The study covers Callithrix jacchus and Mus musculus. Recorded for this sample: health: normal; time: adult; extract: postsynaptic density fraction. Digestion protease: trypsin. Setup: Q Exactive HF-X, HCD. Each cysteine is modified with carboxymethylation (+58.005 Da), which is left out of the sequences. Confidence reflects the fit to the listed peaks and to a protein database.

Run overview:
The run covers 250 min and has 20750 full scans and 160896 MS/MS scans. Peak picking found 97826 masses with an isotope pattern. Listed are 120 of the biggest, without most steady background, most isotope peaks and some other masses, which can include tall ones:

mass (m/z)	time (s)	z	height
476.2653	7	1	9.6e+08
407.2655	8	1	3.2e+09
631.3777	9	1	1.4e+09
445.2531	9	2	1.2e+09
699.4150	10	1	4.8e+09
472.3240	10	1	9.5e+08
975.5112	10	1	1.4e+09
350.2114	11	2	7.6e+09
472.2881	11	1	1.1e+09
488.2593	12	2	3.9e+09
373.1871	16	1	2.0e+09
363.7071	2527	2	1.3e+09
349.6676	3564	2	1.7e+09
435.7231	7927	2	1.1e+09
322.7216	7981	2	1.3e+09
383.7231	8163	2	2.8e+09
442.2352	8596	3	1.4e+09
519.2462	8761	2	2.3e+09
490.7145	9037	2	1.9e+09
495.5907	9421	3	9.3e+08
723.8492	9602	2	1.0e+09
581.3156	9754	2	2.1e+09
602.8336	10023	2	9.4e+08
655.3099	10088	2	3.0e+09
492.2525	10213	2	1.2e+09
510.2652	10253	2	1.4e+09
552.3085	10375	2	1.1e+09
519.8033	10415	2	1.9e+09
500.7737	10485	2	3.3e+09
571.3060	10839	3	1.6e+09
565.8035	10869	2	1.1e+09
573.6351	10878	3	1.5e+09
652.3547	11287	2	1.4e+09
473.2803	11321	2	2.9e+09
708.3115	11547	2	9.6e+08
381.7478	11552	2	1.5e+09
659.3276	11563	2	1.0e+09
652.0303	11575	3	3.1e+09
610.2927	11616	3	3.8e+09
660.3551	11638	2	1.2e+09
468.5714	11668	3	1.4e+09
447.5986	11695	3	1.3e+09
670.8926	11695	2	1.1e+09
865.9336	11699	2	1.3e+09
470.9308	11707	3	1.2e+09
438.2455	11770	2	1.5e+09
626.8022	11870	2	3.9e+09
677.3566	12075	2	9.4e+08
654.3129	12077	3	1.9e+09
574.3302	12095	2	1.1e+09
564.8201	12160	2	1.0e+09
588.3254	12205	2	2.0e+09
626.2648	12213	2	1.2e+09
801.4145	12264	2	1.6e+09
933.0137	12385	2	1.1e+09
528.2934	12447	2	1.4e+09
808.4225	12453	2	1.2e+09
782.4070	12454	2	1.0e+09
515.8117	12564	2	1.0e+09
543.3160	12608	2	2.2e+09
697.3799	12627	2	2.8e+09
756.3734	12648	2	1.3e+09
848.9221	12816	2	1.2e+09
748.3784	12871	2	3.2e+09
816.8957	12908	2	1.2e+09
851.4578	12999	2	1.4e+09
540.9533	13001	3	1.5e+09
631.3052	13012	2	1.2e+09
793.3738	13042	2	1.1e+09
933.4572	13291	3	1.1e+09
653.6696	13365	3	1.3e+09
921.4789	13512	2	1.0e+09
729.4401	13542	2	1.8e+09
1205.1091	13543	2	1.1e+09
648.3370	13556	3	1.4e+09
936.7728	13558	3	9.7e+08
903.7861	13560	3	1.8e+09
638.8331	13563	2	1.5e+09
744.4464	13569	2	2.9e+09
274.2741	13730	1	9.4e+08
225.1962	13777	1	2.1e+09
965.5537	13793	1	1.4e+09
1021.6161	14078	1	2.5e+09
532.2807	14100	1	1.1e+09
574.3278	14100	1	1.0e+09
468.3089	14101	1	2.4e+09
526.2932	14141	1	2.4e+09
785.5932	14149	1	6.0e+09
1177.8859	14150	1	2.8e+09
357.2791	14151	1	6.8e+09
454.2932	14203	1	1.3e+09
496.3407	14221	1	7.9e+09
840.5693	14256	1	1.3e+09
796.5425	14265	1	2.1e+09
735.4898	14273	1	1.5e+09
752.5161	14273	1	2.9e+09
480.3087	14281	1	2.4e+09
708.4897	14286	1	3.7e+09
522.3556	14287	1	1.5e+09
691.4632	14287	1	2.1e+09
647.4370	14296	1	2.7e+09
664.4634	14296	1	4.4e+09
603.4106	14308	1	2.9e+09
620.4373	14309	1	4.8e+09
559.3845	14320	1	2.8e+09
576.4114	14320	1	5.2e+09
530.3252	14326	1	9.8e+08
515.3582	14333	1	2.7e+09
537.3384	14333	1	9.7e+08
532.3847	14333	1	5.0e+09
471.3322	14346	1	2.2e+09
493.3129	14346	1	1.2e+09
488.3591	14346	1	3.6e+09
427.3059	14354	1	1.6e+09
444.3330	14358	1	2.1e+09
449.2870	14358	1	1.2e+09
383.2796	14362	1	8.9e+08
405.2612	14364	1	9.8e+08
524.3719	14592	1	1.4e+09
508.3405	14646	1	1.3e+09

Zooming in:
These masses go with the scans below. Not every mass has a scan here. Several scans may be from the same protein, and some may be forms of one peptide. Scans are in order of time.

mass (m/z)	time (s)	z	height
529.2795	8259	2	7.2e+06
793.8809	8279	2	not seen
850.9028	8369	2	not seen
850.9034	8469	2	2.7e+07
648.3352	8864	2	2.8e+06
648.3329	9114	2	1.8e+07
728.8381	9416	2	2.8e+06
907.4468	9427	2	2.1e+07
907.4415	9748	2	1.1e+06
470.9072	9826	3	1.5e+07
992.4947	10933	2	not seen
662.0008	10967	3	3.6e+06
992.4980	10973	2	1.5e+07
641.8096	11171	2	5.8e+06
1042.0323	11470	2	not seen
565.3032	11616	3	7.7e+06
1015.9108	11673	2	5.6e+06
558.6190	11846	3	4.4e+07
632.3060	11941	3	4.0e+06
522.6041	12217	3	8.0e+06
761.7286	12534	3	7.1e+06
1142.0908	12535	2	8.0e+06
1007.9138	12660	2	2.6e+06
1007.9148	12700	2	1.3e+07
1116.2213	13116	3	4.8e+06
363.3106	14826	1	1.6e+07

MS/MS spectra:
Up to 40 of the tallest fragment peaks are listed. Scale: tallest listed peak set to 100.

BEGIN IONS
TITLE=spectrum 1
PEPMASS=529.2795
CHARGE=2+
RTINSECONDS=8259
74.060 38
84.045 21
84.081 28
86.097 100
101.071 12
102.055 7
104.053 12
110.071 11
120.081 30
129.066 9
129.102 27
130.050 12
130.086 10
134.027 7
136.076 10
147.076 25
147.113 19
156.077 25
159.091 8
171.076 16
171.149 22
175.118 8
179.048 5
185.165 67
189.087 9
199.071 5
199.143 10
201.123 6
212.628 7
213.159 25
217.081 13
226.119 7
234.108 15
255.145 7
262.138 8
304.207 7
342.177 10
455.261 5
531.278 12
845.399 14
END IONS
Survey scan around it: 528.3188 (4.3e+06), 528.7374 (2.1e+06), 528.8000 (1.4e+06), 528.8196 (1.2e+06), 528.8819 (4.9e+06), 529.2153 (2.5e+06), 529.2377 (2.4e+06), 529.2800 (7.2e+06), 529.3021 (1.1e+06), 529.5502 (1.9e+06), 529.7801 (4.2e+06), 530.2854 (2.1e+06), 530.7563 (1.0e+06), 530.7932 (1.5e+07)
Top hit: VLSSSEISVH
P(correct): 99%
Fragment ions:
m/z 84.045: imm(E-H2O)
m/z 86.097: imm(L/I)
m/z 102.055: imm(E)
m/z 110.071: imm(H)
m/z 156.077: y1
m/z 185.165: a2
m/z 213.159: b2
m/z 255.145: y2
m/z 342.177: y3
m/z 455.261: y4
m/z 845.399: y8

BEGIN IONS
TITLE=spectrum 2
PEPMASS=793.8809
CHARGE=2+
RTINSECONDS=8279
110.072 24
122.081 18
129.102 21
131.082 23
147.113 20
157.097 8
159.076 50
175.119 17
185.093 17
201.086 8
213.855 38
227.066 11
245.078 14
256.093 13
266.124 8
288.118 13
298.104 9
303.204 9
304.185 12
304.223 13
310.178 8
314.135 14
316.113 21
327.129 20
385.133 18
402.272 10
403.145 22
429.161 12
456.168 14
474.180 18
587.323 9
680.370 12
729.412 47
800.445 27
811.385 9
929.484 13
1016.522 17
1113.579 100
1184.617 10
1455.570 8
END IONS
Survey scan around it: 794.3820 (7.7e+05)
Top hit: SAEDAPSEAPTEVGVK
P(correct): 99%
Fragment ions:
m/z 129.102: y1-H2O
m/z 131.082: a2
m/z 147.113: y1
m/z 157.097: internal VG
m/z 159.076: b2
m/z 185.093: internal PS
m/z 201.086: internal AE
m/z 227.066: internal ED-H2O
m/z 245.078: internal ED
m/z 288.118: b3
m/z 298.104: internal AED-H2O
m/z 303.204: y3
m/z 314.135: internal PSE
m/z 316.113: internal AED
m/z 385.133: b4-H2O
m/z 402.272: y4
m/z 403.145: b4
m/z 456.168: b5-H2O
m/z 474.180: b5
m/z 729.412: y7
m/z 800.445: y8
m/z 929.484: y9
m/z 1016.522: y10
m/z 1113.579: y11
m/z 1184.617: y12

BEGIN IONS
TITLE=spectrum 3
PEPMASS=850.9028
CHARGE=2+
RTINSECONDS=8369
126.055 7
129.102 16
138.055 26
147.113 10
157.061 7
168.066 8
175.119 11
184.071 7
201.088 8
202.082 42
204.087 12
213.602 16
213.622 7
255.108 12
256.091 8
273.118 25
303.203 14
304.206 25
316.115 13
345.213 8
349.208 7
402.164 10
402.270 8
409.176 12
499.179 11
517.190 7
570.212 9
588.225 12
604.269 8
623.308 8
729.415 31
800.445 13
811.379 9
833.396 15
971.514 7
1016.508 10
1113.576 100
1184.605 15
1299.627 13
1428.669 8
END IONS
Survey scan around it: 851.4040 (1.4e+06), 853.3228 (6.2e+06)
Relative to scan 2, this peptide measures about 114.04 Da heavier. The peaks in common include that scan's y1, y3, y4, y7, y8, y10, y11 and y12. Shifted by that mass: scan 2's b2 to 273.118 (b3 here), b3 to 402.164 (b4 here), b4 to 517.190 (b5 here), b5 to 588.225 (b6 here).
Top hit: NSAEDAPSEAPTEVGVK
P(correct): 99%
Fragment ions:
m/z 129.102: y1-H2O
m/z 147.113: y1
m/z 184.071: b2-H2O
m/z 201.088: internal AE
m/z 202.082: b2
m/z 255.108: b3-H2O
m/z 256.091: b3-NH3
m/z 273.118: b3
m/z 303.203: y3
m/z 316.115: internal AED
m/z 402.164: b4
m/z 402.270: y4
m/z 499.179: b5-H2O
m/z 517.190: b5
m/z 570.212: b6-H2O
m/z 588.225: b6
m/z 729.415: y7
m/z 800.445: y8
m/z 1016.508: y10
m/z 1113.576: y11
m/z 1184.605: y12
m/z 1299.627: y13
m/z 1428.669: y14

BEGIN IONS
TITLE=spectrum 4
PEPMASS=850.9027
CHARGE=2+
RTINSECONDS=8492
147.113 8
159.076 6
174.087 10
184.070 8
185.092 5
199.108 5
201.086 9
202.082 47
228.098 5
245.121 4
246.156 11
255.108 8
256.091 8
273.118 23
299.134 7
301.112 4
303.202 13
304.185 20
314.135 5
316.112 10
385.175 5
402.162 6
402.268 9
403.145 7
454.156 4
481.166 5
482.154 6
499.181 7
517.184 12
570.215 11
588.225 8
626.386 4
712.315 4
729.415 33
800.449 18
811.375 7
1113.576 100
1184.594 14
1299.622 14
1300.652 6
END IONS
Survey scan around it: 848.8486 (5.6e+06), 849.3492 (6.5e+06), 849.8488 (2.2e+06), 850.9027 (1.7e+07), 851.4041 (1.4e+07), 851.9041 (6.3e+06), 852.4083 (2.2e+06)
Same precursor as scan 3, but 2 min later. Shared peaks include scan 3's y1, y3, y4, y7, y8, y11, y12 and y13.
Top hit: NSAEDAPSEAPTEVGVK
P(correct): 99%
Fragment ions:
m/z 147.113: y1
m/z 159.076: internal SA
m/z 174.087: a2
m/z 184.070: b2-H2O
m/z 185.092: internal PS
m/z 199.108: internal PT
m/z 201.086: internal AE
m/z 202.082: b2
m/z 245.121: a3
m/z 255.108: b3-H2O
m/z 256.091: b3-NH3
m/z 273.118: b3
m/z 303.202: y3
m/z 314.135: internal PSE
m/z 316.112: internal AED
m/z 402.162: b4
m/z 402.268: y4
m/z 403.145: internal SAED
m/z 499.181: b5-H2O
m/z 517.184: b5
m/z 570.215: b6-H2O
m/z 588.225: b6
m/z 729.415: y7
m/z 800.449: y8
m/z 1113.576: y11
m/z 1184.594: y12
m/z 1299.622: y13

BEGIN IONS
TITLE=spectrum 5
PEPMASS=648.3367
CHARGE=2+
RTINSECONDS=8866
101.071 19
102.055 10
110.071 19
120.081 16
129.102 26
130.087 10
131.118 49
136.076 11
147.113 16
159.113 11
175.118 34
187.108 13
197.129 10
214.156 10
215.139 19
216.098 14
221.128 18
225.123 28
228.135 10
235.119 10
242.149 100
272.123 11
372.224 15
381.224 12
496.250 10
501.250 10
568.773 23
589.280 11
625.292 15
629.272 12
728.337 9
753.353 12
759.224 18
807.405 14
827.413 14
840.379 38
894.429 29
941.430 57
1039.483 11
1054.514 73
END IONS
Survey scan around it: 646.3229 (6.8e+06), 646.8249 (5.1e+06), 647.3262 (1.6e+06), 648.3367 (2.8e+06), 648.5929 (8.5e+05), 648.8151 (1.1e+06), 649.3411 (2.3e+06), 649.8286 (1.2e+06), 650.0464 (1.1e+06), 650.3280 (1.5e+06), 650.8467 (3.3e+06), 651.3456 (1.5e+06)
Top hit: LQLTSQEYSAR
P(correct): 90%
Fragment ions:
m/z 101.071: imm(Q)
m/z 102.055: imm(E)
m/z 136.076: imm(Y)
m/z 175.118: y1
m/z 197.129: internal LT-H2O
m/z 214.156: a2
m/z 215.139: internal LT
m/z 216.098: internal SQ
m/z 225.123: b2-NH3
m/z 242.149: b2
m/z 496.250: y4
m/z 625.292: y5
m/z 753.353: y6
m/z 840.379: y7
m/z 941.430: y8
m/z 1054.514: y9

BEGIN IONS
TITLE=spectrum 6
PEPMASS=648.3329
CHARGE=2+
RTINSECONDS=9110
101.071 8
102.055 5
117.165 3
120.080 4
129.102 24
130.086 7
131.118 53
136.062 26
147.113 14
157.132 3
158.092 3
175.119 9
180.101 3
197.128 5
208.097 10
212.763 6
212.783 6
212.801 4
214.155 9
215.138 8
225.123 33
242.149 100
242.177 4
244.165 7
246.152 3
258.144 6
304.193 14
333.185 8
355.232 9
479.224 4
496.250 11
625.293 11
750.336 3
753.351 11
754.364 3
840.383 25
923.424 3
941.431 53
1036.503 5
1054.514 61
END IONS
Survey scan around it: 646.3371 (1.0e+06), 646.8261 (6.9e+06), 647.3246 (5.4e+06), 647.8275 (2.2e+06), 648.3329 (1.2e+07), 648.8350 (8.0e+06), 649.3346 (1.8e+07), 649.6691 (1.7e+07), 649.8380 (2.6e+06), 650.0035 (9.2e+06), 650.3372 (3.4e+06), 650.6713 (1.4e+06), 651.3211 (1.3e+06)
The same precursor as scan 5, but 4 min later. Shared peaks include scan 5's b2, y1, y4, y5, y6, y7, y8 and y9.
Top hit: LQLTSQEYSAR
P(correct): 99%
Fragment ions:
m/z 101.071: imm(Q)
m/z 102.055: imm(E)
m/z 158.092: y1-NH3
m/z 175.119: y1
m/z 197.128: internal LT-H2O
m/z 214.155: a2
m/z 215.138: internal LT
m/z 225.123: b2-NH3
m/z 242.149: b2
m/z 246.152: y2
m/z 333.185: y3
m/z 355.232: b3
m/z 479.224: y4-NH3
m/z 496.250: y4
m/z 625.293: y5
m/z 753.351: y6
m/z 840.383: y7
m/z 923.424: y8-H2O
m/z 941.431: y8
m/z 1036.503: y9-H2O
m/z 1054.514: y9

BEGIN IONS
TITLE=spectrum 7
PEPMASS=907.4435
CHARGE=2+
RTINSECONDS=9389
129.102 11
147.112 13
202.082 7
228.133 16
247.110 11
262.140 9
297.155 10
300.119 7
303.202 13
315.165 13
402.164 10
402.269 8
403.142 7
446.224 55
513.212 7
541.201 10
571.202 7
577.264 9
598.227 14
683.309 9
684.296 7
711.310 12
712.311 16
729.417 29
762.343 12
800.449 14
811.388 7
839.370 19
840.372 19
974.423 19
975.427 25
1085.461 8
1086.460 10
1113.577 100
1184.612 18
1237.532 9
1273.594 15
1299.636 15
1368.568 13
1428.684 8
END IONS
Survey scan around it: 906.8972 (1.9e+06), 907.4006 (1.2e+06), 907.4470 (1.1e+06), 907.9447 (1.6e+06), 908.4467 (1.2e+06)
Against scan 3, this peptide measures about 113.08 Da heavier. The peaks in common include scan 3's y3, y4, y7, y8, y11, y12, y13 and y14. Moved by the same mass: that scan's b2 to 315.165 (b3 here).
Top hit: INSAEDAPSEAPTEVGVK
P(correct): 99%
Fragment ions:
m/z 129.102: y1-H2O
m/z 147.112: y1
m/z 202.082: internal NS
m/z 228.133: b2
m/z 297.155: b3-H2O
m/z 303.202: y3
m/z 315.165: b3
m/z 402.164: internal NSAE
m/z 402.269: y4
m/z 403.142: internal SAED
m/z 729.417: y7
m/z 800.449: y8
m/z 1085.461: b11
m/z 1086.460: b11 M+1
m/z 1113.577: y11
m/z 1184.612: y12
m/z 1299.636: y13
m/z 1428.684: y14

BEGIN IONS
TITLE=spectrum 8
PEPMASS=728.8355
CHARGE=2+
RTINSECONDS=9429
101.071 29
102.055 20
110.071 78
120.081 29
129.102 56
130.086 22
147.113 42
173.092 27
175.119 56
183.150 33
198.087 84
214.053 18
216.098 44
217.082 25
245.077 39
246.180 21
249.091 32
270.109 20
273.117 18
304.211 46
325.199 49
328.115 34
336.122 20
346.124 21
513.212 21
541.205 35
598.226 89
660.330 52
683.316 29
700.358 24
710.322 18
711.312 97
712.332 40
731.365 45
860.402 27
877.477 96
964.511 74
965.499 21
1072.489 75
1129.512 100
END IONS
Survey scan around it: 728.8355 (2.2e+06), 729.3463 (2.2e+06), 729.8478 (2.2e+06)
Top hit: DETM[+15.9949]SPSTAFQVK
P(correct): 99%
Fragment ions:
m/z 101.071: imm(Q)
m/z 102.055: imm(E)
m/z 120.081: imm(F)
m/z 129.102: y1-H2O
m/z 130.086: y1-NH3
m/z 147.113: y1
m/z 217.082: a2
m/z 245.077: b2
m/z 246.180: y2
m/z 328.115: b3-H2O
m/z 336.122: internal TM[+15.9949]S
m/z 346.124: b3
m/z 877.477: y8
m/z 964.511: y9

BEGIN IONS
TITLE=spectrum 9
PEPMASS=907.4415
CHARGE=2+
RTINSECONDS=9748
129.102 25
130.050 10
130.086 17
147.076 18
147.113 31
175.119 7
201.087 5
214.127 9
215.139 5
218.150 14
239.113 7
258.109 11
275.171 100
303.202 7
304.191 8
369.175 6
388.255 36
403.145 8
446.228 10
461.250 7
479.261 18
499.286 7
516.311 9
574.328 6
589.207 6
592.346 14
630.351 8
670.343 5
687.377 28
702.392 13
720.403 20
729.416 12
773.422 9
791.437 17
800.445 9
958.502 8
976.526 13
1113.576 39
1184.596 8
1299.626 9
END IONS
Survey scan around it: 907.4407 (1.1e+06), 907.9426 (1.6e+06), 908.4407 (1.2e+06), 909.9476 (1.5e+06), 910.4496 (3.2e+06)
The same precursor as scan 7, but 6 min later. Shared peaks include that scan's y1, y3, y7, y8, y11, y12 and y13.
Top hit: INSAEDAPSEAPTEVGVK
P(correct): 90%
Fragment ions:
m/z 129.102: y1-H2O
m/z 130.086: y1-NH3
m/z 147.113: y1
m/z 303.202: y3
m/z 369.175: b4-NH3
m/z 403.145: internal SAED
m/z 729.416: y7
m/z 800.445: y8
m/z 1113.576: y11
m/z 1184.596: y12
m/z 1299.626: y13

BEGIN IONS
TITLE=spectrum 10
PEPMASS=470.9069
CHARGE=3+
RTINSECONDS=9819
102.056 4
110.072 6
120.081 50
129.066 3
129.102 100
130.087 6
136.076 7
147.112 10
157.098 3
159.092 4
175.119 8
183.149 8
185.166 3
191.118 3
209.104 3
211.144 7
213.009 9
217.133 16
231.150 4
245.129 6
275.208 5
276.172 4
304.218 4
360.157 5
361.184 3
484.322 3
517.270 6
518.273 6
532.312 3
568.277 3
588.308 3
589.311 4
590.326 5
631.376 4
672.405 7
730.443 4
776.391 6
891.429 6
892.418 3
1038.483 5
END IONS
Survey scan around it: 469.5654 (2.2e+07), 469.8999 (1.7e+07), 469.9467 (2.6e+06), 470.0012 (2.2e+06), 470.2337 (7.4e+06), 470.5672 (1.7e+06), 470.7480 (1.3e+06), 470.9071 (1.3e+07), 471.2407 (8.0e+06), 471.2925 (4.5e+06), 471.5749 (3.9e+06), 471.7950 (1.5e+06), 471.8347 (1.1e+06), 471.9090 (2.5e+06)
Top hit: FKPFDGEEWKK
P(correct): 99%
Fragment ions:
m/z 102.056: imm(E)
m/z 120.081: imm(F)
m/z 129.102: y1-H2O
m/z 130.087: y1-NH3
m/z 147.112: y1
m/z 159.092: imm(W)
m/z 231.150: y3(2+)
m/z 275.208: y2
m/z 276.172: b2
m/z 360.157: internal PFD
m/z 568.277: y9(2+)
m/z 590.326: y4
m/z 776.391: y6
m/z 891.429: y7
m/z 1038.483: y8

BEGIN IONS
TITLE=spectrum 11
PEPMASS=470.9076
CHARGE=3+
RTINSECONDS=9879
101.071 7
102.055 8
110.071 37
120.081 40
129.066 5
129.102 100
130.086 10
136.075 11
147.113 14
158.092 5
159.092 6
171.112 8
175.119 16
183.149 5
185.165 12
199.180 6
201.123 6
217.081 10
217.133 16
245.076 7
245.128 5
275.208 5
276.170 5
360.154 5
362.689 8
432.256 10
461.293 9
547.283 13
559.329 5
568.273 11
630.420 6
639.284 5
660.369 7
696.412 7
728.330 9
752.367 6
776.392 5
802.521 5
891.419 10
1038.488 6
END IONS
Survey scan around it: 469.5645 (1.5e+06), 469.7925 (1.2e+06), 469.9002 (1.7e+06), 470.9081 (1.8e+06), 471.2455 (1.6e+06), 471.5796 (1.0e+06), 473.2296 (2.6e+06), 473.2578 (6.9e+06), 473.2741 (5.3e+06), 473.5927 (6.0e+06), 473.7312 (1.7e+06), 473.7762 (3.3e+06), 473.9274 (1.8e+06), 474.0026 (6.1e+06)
The same precursor as scan 10. Recurring here: scan 10's b2, y1, y2, y6, y7, y8 and y9(2+).
Top hit: FKPFDGEEWKK
P(correct): 99%
Fragment ions:
m/z 102.055: imm(E)
m/z 120.081: imm(F)
m/z 129.102: y1-H2O
m/z 130.086: y1-NH3
m/z 147.113: y1
m/z 159.092: imm(W)
m/z 275.208: y2
m/z 276.170: b2
m/z 360.154: internal PFD
m/z 568.273: y9(2+)
m/z 776.392: y6
m/z 891.419: y7
m/z 1038.488: y8

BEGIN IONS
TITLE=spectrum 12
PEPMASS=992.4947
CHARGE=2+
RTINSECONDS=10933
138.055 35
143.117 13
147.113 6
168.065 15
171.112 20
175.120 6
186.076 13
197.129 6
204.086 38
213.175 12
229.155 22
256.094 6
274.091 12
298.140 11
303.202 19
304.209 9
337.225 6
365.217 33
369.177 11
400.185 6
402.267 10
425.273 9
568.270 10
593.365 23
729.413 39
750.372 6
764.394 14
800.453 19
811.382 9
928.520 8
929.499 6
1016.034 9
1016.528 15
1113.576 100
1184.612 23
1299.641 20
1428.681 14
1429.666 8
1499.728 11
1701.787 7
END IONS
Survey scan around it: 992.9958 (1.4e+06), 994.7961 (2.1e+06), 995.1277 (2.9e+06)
Compared with scan 7, the neutral mass is about 170.10 Da heavier. The peaks in common include scan 7's y3, y4, y7, y8, y11, y12, y13 and y14.
Top hit: AVINSAEDAPSEAPTEVGVK
P(correct): 99%
Fragment ions:
m/z 143.117: a2
m/z 147.113: y1
m/z 171.112: b2
m/z 229.155: y2-NH3
m/z 298.140: internal EAP
m/z 303.202: y3
m/z 402.267: y4
m/z 729.413: y7
m/z 750.372: y15(2+)
m/z 800.453: y8
m/z 929.499: y9
m/z 1016.528: y10
m/z 1113.576: y11
m/z 1184.612: y12
m/z 1299.641: y13
m/z 1428.681: y14
m/z 1499.728: y15

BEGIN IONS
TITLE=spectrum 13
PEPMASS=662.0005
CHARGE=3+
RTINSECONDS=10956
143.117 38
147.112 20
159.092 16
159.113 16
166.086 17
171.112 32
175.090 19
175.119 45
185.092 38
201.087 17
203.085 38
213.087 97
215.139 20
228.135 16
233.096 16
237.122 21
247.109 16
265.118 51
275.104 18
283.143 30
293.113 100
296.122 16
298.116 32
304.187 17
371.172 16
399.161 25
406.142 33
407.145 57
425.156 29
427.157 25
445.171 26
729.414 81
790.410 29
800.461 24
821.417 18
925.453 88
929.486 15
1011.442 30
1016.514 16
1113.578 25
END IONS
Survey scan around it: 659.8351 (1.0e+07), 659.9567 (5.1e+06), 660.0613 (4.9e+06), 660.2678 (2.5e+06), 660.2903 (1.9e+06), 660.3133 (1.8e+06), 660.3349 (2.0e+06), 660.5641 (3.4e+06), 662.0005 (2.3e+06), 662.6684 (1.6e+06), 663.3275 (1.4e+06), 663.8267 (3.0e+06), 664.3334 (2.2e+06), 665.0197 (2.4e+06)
Same neutral mass as scan 12, in a different charge state and at about the same time. Shared peaks include scan 12's b2, y1, y7, y8, y9, y10 and y11.
Top hit: AVINSAEDAPSEAPTEVGVK
P(correct): 90%
Fragment ions:
m/z 143.117: a2
m/z 147.112: y1
m/z 171.112: b2
m/z 729.414: y7
m/z 800.461: y8
m/z 929.486: y9
m/z 1016.514: y10
m/z 1113.578: y11

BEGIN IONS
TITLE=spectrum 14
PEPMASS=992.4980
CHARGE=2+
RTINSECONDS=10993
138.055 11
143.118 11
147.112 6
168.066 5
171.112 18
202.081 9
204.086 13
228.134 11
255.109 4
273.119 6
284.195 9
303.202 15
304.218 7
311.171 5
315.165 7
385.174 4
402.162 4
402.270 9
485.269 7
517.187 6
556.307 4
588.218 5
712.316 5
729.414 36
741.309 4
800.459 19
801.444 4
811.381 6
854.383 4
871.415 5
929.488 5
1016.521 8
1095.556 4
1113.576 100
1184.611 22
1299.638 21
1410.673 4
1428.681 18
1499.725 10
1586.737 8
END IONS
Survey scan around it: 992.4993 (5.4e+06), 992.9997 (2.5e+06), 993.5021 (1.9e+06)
Same neutral mass as scan 13, at another charge. Recurring here: that scan's b2, y1, y7, y9, y10 and y11.
Top hit: AVINSAEDAPSEAPTEVGVK
P(correct): 99%
Fragment ions:
m/z 143.118: a2
m/z 147.112: y1
m/z 171.112: b2
m/z 202.081: internal NS
m/z 228.134: internal IN
m/z 255.109: internal NSA-H2O
m/z 273.119: internal NSA
m/z 284.195: b3
m/z 303.202: y3
m/z 315.165: internal INS
m/z 385.174: internal APSE
m/z 402.162: internal NSAE
m/z 402.270: y4
m/z 485.269: b5
m/z 556.307: b6
m/z 729.414: y7
m/z 854.383: b9-NH3
m/z 871.415: b9
m/z 929.488: y9
m/z 1016.521: y10
m/z 1095.556: y11-H2O
m/z 1113.576: y11
m/z 1184.611: y12
m/z 1299.638: y13
m/z 1410.673: y14-H2O
m/z 1428.681: y14
m/z 1499.725: y15
m/z 1586.737: y16

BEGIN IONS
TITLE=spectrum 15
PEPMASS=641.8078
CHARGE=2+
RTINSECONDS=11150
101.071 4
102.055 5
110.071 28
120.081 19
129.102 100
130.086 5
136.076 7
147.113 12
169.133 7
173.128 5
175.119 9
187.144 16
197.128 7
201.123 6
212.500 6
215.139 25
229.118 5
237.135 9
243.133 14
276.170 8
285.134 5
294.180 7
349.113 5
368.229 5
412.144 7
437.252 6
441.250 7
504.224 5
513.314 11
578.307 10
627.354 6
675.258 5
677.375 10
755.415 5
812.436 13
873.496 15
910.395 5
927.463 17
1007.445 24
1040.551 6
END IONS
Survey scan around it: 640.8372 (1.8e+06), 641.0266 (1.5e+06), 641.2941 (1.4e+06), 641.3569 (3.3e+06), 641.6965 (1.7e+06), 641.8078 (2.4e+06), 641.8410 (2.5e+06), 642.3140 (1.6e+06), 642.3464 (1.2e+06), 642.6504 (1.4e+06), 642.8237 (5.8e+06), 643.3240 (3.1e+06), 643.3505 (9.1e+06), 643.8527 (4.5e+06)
Relative to scan 10, the neutral mass is about 128.10 Da lighter. The peaks in common include scan 10's b2 and y1. Moved by the same mass, divided by the ion's charge: that scan's y8 to 910.395 (y7 here), y9(2+) to 504.224 (y8(2+) here).
Top hit: FKPFDGEEWK
P(correct): 70%
Close rivals: other 30%
Fragment ions:
m/z 102.055: imm(E)
m/z 120.081: imm(F)
m/z 129.102: y1-H2O
m/z 130.086: y1-NH3
m/z 147.113: y1
m/z 276.170: b2
m/z 504.224: y8(2+)
m/z 910.395: y7
m/z 1007.445: y8

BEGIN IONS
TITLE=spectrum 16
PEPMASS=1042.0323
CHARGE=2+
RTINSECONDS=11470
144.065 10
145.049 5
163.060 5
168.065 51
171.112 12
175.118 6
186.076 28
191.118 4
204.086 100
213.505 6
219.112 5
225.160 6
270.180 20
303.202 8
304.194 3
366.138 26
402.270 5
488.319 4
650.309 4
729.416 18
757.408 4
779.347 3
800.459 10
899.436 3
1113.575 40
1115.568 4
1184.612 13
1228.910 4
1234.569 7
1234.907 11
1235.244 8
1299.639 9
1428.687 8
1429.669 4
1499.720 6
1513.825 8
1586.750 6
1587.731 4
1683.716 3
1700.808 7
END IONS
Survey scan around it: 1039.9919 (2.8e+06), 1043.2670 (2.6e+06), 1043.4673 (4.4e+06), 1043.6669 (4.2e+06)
Relative to scan 14, this peptide measures about 99.07 Da heavier. Recurring here: that scan's y4, y7, y11, y12, y13, y14, y15 and y16. Shifted by that mass: scan 14's b2 to 270.180 (b3 here).
Top hit: VAVINSAEDAPSEAPTEVGVK
P(correct): 99%
Fragment ions:
m/z 171.112: b2
m/z 270.180: b3
m/z 303.202: y3
m/z 402.270: y4
m/z 729.416: y7
m/z 1113.575: y11
m/z 1184.612: y12
m/z 1299.639: y13
m/z 1428.687: y14
m/z 1499.720: y15
m/z 1586.750: y16
m/z 1700.808: y17

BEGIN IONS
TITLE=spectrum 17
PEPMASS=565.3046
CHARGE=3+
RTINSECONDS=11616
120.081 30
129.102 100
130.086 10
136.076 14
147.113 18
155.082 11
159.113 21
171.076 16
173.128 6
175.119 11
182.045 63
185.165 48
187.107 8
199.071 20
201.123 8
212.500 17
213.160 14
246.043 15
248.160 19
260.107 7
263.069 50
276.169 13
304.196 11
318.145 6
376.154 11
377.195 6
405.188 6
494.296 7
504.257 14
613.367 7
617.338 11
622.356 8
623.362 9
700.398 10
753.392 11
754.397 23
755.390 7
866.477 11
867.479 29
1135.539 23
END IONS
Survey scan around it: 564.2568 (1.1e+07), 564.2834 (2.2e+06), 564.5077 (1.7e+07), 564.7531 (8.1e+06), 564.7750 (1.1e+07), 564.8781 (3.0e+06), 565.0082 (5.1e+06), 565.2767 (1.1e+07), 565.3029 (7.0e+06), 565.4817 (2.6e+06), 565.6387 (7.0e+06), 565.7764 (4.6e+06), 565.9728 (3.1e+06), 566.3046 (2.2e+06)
Top hit: IVAFKPFDGEEWKK
P(correct): 60%
Close rivals: other 40%
Fragment ions:
m/z 120.081: imm(F)
m/z 129.102: y1-H2O
m/z 130.086: y1-NH3
m/z 147.113: y1
m/z 185.165: a2
m/z 213.160: b2
m/z 1135.539: y9

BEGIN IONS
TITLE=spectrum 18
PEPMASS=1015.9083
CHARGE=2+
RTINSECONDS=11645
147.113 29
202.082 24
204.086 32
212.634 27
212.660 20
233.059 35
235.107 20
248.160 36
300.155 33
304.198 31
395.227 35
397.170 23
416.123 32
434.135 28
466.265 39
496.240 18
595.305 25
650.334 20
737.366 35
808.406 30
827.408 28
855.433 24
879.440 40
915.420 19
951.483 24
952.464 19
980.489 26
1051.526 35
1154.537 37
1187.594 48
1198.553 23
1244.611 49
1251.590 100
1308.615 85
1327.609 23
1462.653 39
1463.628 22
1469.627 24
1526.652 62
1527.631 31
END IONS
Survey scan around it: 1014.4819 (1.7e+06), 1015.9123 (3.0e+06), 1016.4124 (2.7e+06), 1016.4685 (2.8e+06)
Top hit: ACNSAGCGPPSDM[+15.9949]IEAFTK
P(correct): 99%
Fragment ions:
m/z 147.113: y1
m/z 202.082: internal NS
m/z 233.059: b2
m/z 248.160: y2
m/z 395.227: y3
m/z 397.170: internal PPSD
m/z 416.123: b4-H2O
m/z 434.135: b4
m/z 466.265: y4
m/z 595.305: y5
m/z 855.433: y7
m/z 1154.537: y10
m/z 1187.594: y11-CH4SO
m/z 1244.611: y12-CH4SO
m/z 1251.590: y11
m/z 1308.615: y12
m/z 1462.653: y14-CH4SO
m/z 1469.627: y13
m/z 1526.652: y14

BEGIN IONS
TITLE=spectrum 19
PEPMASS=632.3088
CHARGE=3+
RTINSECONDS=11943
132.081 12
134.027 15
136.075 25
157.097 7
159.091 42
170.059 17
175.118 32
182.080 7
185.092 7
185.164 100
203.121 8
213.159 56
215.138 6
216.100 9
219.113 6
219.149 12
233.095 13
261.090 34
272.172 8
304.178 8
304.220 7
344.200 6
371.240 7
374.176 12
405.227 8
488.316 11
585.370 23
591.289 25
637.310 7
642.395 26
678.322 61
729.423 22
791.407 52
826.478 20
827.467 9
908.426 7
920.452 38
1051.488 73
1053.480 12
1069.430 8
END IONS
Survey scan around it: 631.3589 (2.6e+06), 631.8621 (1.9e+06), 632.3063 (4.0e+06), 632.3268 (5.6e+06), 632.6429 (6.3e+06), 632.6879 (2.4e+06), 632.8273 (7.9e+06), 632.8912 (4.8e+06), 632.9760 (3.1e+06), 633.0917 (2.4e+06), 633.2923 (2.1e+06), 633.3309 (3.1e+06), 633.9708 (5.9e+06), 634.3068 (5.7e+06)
Top hit: WEALHAAECPSGPSLIR
P(correct): 99%
Fragment ions:
m/z 159.091: imm(W)
m/z 175.118: y1
m/z 405.227: y8-NH3(2+)
m/z 488.316: y4
m/z 585.370: y5
m/z 637.310: b5
m/z 642.395: y6
m/z 729.423: y7
m/z 826.478: y8
m/z 908.426: b8
m/z 1069.430: b9
Further peaks fit a co-eluting peptide: LVMELSGEMVR [z=2] - b2 213.159, b3 344.200, y5 591.289, y6 678.322, y7 791.407, y8 920.452, y9 1051.488

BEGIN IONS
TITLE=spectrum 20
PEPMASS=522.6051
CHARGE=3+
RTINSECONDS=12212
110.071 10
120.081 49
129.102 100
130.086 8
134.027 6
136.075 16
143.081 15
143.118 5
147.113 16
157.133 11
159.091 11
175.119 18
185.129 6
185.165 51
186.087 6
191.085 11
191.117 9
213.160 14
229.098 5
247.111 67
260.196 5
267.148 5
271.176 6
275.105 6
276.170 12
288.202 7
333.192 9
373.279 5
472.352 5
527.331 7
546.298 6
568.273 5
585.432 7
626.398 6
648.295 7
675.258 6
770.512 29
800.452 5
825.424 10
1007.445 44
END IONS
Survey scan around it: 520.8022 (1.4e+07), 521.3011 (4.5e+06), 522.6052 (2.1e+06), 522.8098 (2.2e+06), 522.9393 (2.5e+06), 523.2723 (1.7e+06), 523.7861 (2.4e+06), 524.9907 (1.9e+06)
Top hit: IVAFKPFDGEEWK
P(correct): 99%
Fragment ions:
m/z 120.081: imm(F)
m/z 129.102: y1-H2O
m/z 130.086: y1-NH3
m/z 147.113: y1
m/z 159.091: imm(W)
m/z 185.165: a2
m/z 213.160: b2
m/z 271.176: b5-H2O(2+)
m/z 333.192: y2
m/z 568.273: y9(2+)
m/z 648.295: y5
m/z 675.258: internal PFDGEE
m/z 1007.445: y8

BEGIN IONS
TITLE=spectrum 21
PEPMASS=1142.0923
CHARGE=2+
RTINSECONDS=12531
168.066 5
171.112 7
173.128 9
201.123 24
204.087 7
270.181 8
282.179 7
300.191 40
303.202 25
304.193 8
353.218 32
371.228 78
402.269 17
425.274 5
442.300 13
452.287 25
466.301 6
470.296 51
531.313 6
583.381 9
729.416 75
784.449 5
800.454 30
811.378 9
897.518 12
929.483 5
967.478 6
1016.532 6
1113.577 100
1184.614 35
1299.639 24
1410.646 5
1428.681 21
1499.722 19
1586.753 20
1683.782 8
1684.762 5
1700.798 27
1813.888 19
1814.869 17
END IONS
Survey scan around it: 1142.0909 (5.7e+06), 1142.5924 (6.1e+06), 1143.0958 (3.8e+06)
Compared with scan 16, this peptide measures about 200.12 Da heavier. The peaks in common include that scan's y7, y11, y12, y13, y14, y15, y16 and y17. Shifted by that mass: that scan's b2 to 371.228 (b4 here), b3 to 470.296 (b5 here).
Top hit: SLVAVINSAEDAPSEAPTEVGVK
P(correct): 99%
Fragment ions:
m/z 171.112: internal VA
m/z 173.128: a2
m/z 201.123: b2
m/z 270.181: internal VAV
m/z 282.179: b3-H2O
m/z 300.191: b3
m/z 303.202: y3
m/z 353.218: b4-H2O
m/z 371.228: b4
m/z 402.269: y4
m/z 442.300: a5
m/z 452.287: b5-H2O
m/z 470.296: b5
m/z 531.313: y5
m/z 583.381: b6
m/z 729.416: y7
m/z 784.449: b8
m/z 800.454: y8
m/z 1016.532: y10
m/z 1113.577: y11
m/z 1184.614: y12
m/z 1299.639: y13
m/z 1428.681: y14
m/z 1499.722: y15
m/z 1586.753: y16
m/z 1683.782: y17-NH3
m/z 1700.798: y17
m/z 1813.888: y18

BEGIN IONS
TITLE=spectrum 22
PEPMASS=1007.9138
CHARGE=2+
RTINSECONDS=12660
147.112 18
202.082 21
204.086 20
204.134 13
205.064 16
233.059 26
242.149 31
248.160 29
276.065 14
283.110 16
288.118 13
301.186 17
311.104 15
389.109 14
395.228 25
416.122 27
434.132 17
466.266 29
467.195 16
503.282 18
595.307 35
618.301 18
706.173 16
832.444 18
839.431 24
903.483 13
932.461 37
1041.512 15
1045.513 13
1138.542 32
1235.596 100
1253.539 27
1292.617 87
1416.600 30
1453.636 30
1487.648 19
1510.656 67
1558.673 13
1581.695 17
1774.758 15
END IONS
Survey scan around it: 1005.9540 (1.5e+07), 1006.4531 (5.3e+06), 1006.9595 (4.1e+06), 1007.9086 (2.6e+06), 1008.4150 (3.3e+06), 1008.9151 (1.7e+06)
Against scan 18, this peptide measures about 15.99 Da lighter. The peaks in common include that scan's b2, b4, y1, y2, y3, y4 and y5. Moved by the same mass: scan 18's y7 to 839.431, y10 to 1138.542, y11 to 1235.596, y12 to 1292.617, y13 to 1453.636.
Top hit: ACNSAGCGPPSDMIEAFTK
P(correct): 99%
Fragment ions:
m/z 147.112: y1
m/z 202.082: internal NS
m/z 205.064: a2
m/z 233.059: b2
m/z 248.160: y2
m/z 276.065: internal CN
m/z 395.228: y3
m/z 416.122: b4-H2O
m/z 434.132: b4
m/z 466.266: y4
m/z 595.307: y5
m/z 618.301: y11(2+)
m/z 706.173: b7-NH3
m/z 839.431: y7
m/z 1138.542: y10
m/z 1235.596: y11
m/z 1292.617: y12
m/z 1453.636: y13
m/z 1510.656: y14
m/z 1581.695: y15

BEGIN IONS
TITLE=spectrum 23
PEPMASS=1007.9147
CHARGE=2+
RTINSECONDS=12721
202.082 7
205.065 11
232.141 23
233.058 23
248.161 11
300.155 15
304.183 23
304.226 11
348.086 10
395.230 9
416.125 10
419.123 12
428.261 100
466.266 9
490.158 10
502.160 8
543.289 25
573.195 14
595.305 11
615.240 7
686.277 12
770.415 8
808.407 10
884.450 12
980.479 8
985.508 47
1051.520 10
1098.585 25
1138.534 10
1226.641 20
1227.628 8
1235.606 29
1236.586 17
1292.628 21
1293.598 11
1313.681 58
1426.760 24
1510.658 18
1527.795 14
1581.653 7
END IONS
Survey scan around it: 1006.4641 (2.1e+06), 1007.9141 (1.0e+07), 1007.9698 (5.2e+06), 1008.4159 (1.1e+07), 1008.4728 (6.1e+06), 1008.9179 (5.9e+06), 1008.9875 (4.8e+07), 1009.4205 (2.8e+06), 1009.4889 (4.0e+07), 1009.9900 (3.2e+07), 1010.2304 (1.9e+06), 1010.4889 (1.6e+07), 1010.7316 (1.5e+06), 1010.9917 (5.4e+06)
Same precursor as scan 22. The peaks in common include that scan's y2, y3, y4, y5, y10, y11, y12 and y14.
Top hit: ACNSAGCGPPSDMIEAFTK
P(correct): 99%
Fragment ions:
m/z 205.065: a2
m/z 233.058: b2
m/z 248.161: y2
m/z 395.230: y3
m/z 416.125: b4-H2O
m/z 466.266: y4
m/z 595.305: y5
m/z 1138.534: y10
m/z 1235.606: y11
m/z 1292.628: y12
m/z 1510.658: y14

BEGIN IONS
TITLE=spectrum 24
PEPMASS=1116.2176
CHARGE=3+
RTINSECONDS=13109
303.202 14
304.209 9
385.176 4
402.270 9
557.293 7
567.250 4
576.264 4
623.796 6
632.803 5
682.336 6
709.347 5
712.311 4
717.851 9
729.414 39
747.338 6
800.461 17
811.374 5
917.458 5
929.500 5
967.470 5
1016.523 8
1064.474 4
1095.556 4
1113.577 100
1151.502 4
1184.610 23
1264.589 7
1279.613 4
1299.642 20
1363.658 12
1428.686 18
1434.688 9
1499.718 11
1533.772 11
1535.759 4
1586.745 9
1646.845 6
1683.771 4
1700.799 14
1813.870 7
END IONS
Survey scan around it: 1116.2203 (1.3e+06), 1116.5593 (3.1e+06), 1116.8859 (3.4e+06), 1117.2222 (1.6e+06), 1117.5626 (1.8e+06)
Relative to scan 21, the neutral mass is about 1063.46 Da heavier. Shared peaks include scan 21's y11, y12, y13, y14, y15, y16, y17 and y18. Moved by the same mass: that scan's b2 to 1264.589 (b12 here), b3 to 1363.658 (b13 here), b4 to 1434.688 (b14 here), b5 to 1533.772 (b15 here), b6 to 1646.845 (b16 here).
Top hit: AFNNKGDGPYSLVAVINSAEDAPSEAPTEVGVK
P(correct): 99%
Fragment ions:
m/z 303.202: y3
m/z 402.270: y4
m/z 557.293: y11(2+)
m/z 567.250: b11-H2O(2+)
m/z 576.264: b11(2+)
m/z 623.796: b12-H2O(2+)
m/z 632.803: b12(2+)
m/z 682.336: b13(2+)
m/z 709.347: b14-NH3(2+)
m/z 717.851: b14(2+)
m/z 729.414: y7
m/z 747.338: b7
m/z 800.461: y8
m/z 929.500: y9
m/z 1016.523: y10
m/z 1064.474: b10
m/z 1095.556: y11-H2O
m/z 1113.577: y11
m/z 1151.502: b11
m/z 1184.610: y12
m/z 1264.589: b12
m/z 1299.642: y13
m/z 1363.658: b13
m/z 1428.686: y14
m/z 1434.688: b14
m/z 1499.718: y15
m/z 1533.772: b15
m/z 1586.745: y16
m/z 1646.845: b16
m/z 1683.771: y17-NH3
m/z 1700.799: y17
m/z 1813.870: y18

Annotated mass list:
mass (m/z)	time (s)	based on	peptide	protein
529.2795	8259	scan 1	VLSSSEISVH	CNTN1
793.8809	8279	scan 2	SAEDAPSEAPTEVGVK	CNTN1
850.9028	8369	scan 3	NSAEDAPSEAPTEVGVK	CNTN1
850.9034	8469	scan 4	NSAEDAPSEAPTEVGVK	CNTN1
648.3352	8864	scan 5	LQLTSQEYSAR	CNTN1
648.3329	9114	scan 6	LQLTSQEYSAR	CNTN1
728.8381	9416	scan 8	DETM[+15.9949]SPSTAFQVK	CNTN1
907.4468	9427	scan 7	INSAEDAPSEAPTEVGVK	CNTN1
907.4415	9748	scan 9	INSAEDAPSEAPTEVGVK	CNTN1
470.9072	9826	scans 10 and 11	FKPFDGEEWKK	CNTN1
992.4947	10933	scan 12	AVINSAEDAPSEAPTEVGVK	CNTN1
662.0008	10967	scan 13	AVINSAEDAPSEAPTEVGVK	CNTN1
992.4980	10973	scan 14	AVINSAEDAPSEAPTEVGVK	CNTN1
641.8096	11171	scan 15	FKPFDGEEWK (uncertain)	CNTN1, if the peptide is right
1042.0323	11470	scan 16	VAVINSAEDAPSEAPTEVGVK	CNTN1
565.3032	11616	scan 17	IVAFKPFDGEEWKK (uncertain)	CNTN1, if the peptide is right
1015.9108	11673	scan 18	ACNSAGCGPPSDM[+15.9949]IEAFTK	CNTN1
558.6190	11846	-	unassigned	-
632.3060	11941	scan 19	WEALHAAECPSGPSLIR	HCCS
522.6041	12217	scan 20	IVAFKPFDGEEWK	CNTN1
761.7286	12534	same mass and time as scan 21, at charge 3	SLVAVINSAEDAPSEAPTEVGVK	CNTN1
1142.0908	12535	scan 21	SLVAVINSAEDAPSEAPTEVGVK	CNTN1
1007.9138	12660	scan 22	ACNSAGCGPPSDMIEAFTK	CNTN1
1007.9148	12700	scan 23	ACNSAGCGPPSDMIEAFTK	CNTN1
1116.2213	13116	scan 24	AFNNKGDGPYSLVAVINSAEDAPSEAPTEVGVK	CNTN1
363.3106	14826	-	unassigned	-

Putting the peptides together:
- Scans 1, 2, 3, 4, 5, 6, 7, 8, 9, 10, 11, 12, 13, 14, 16, 18, 20, 21, 22, 23 and 24: 13 peptides of Contactin-1 (CNTN1, U3BT82). These scans cover residues 743-756, 771-783, 786-828, 857-867 and 883-901 of its 1018 residues. Scans 15 and 17 may belong here too.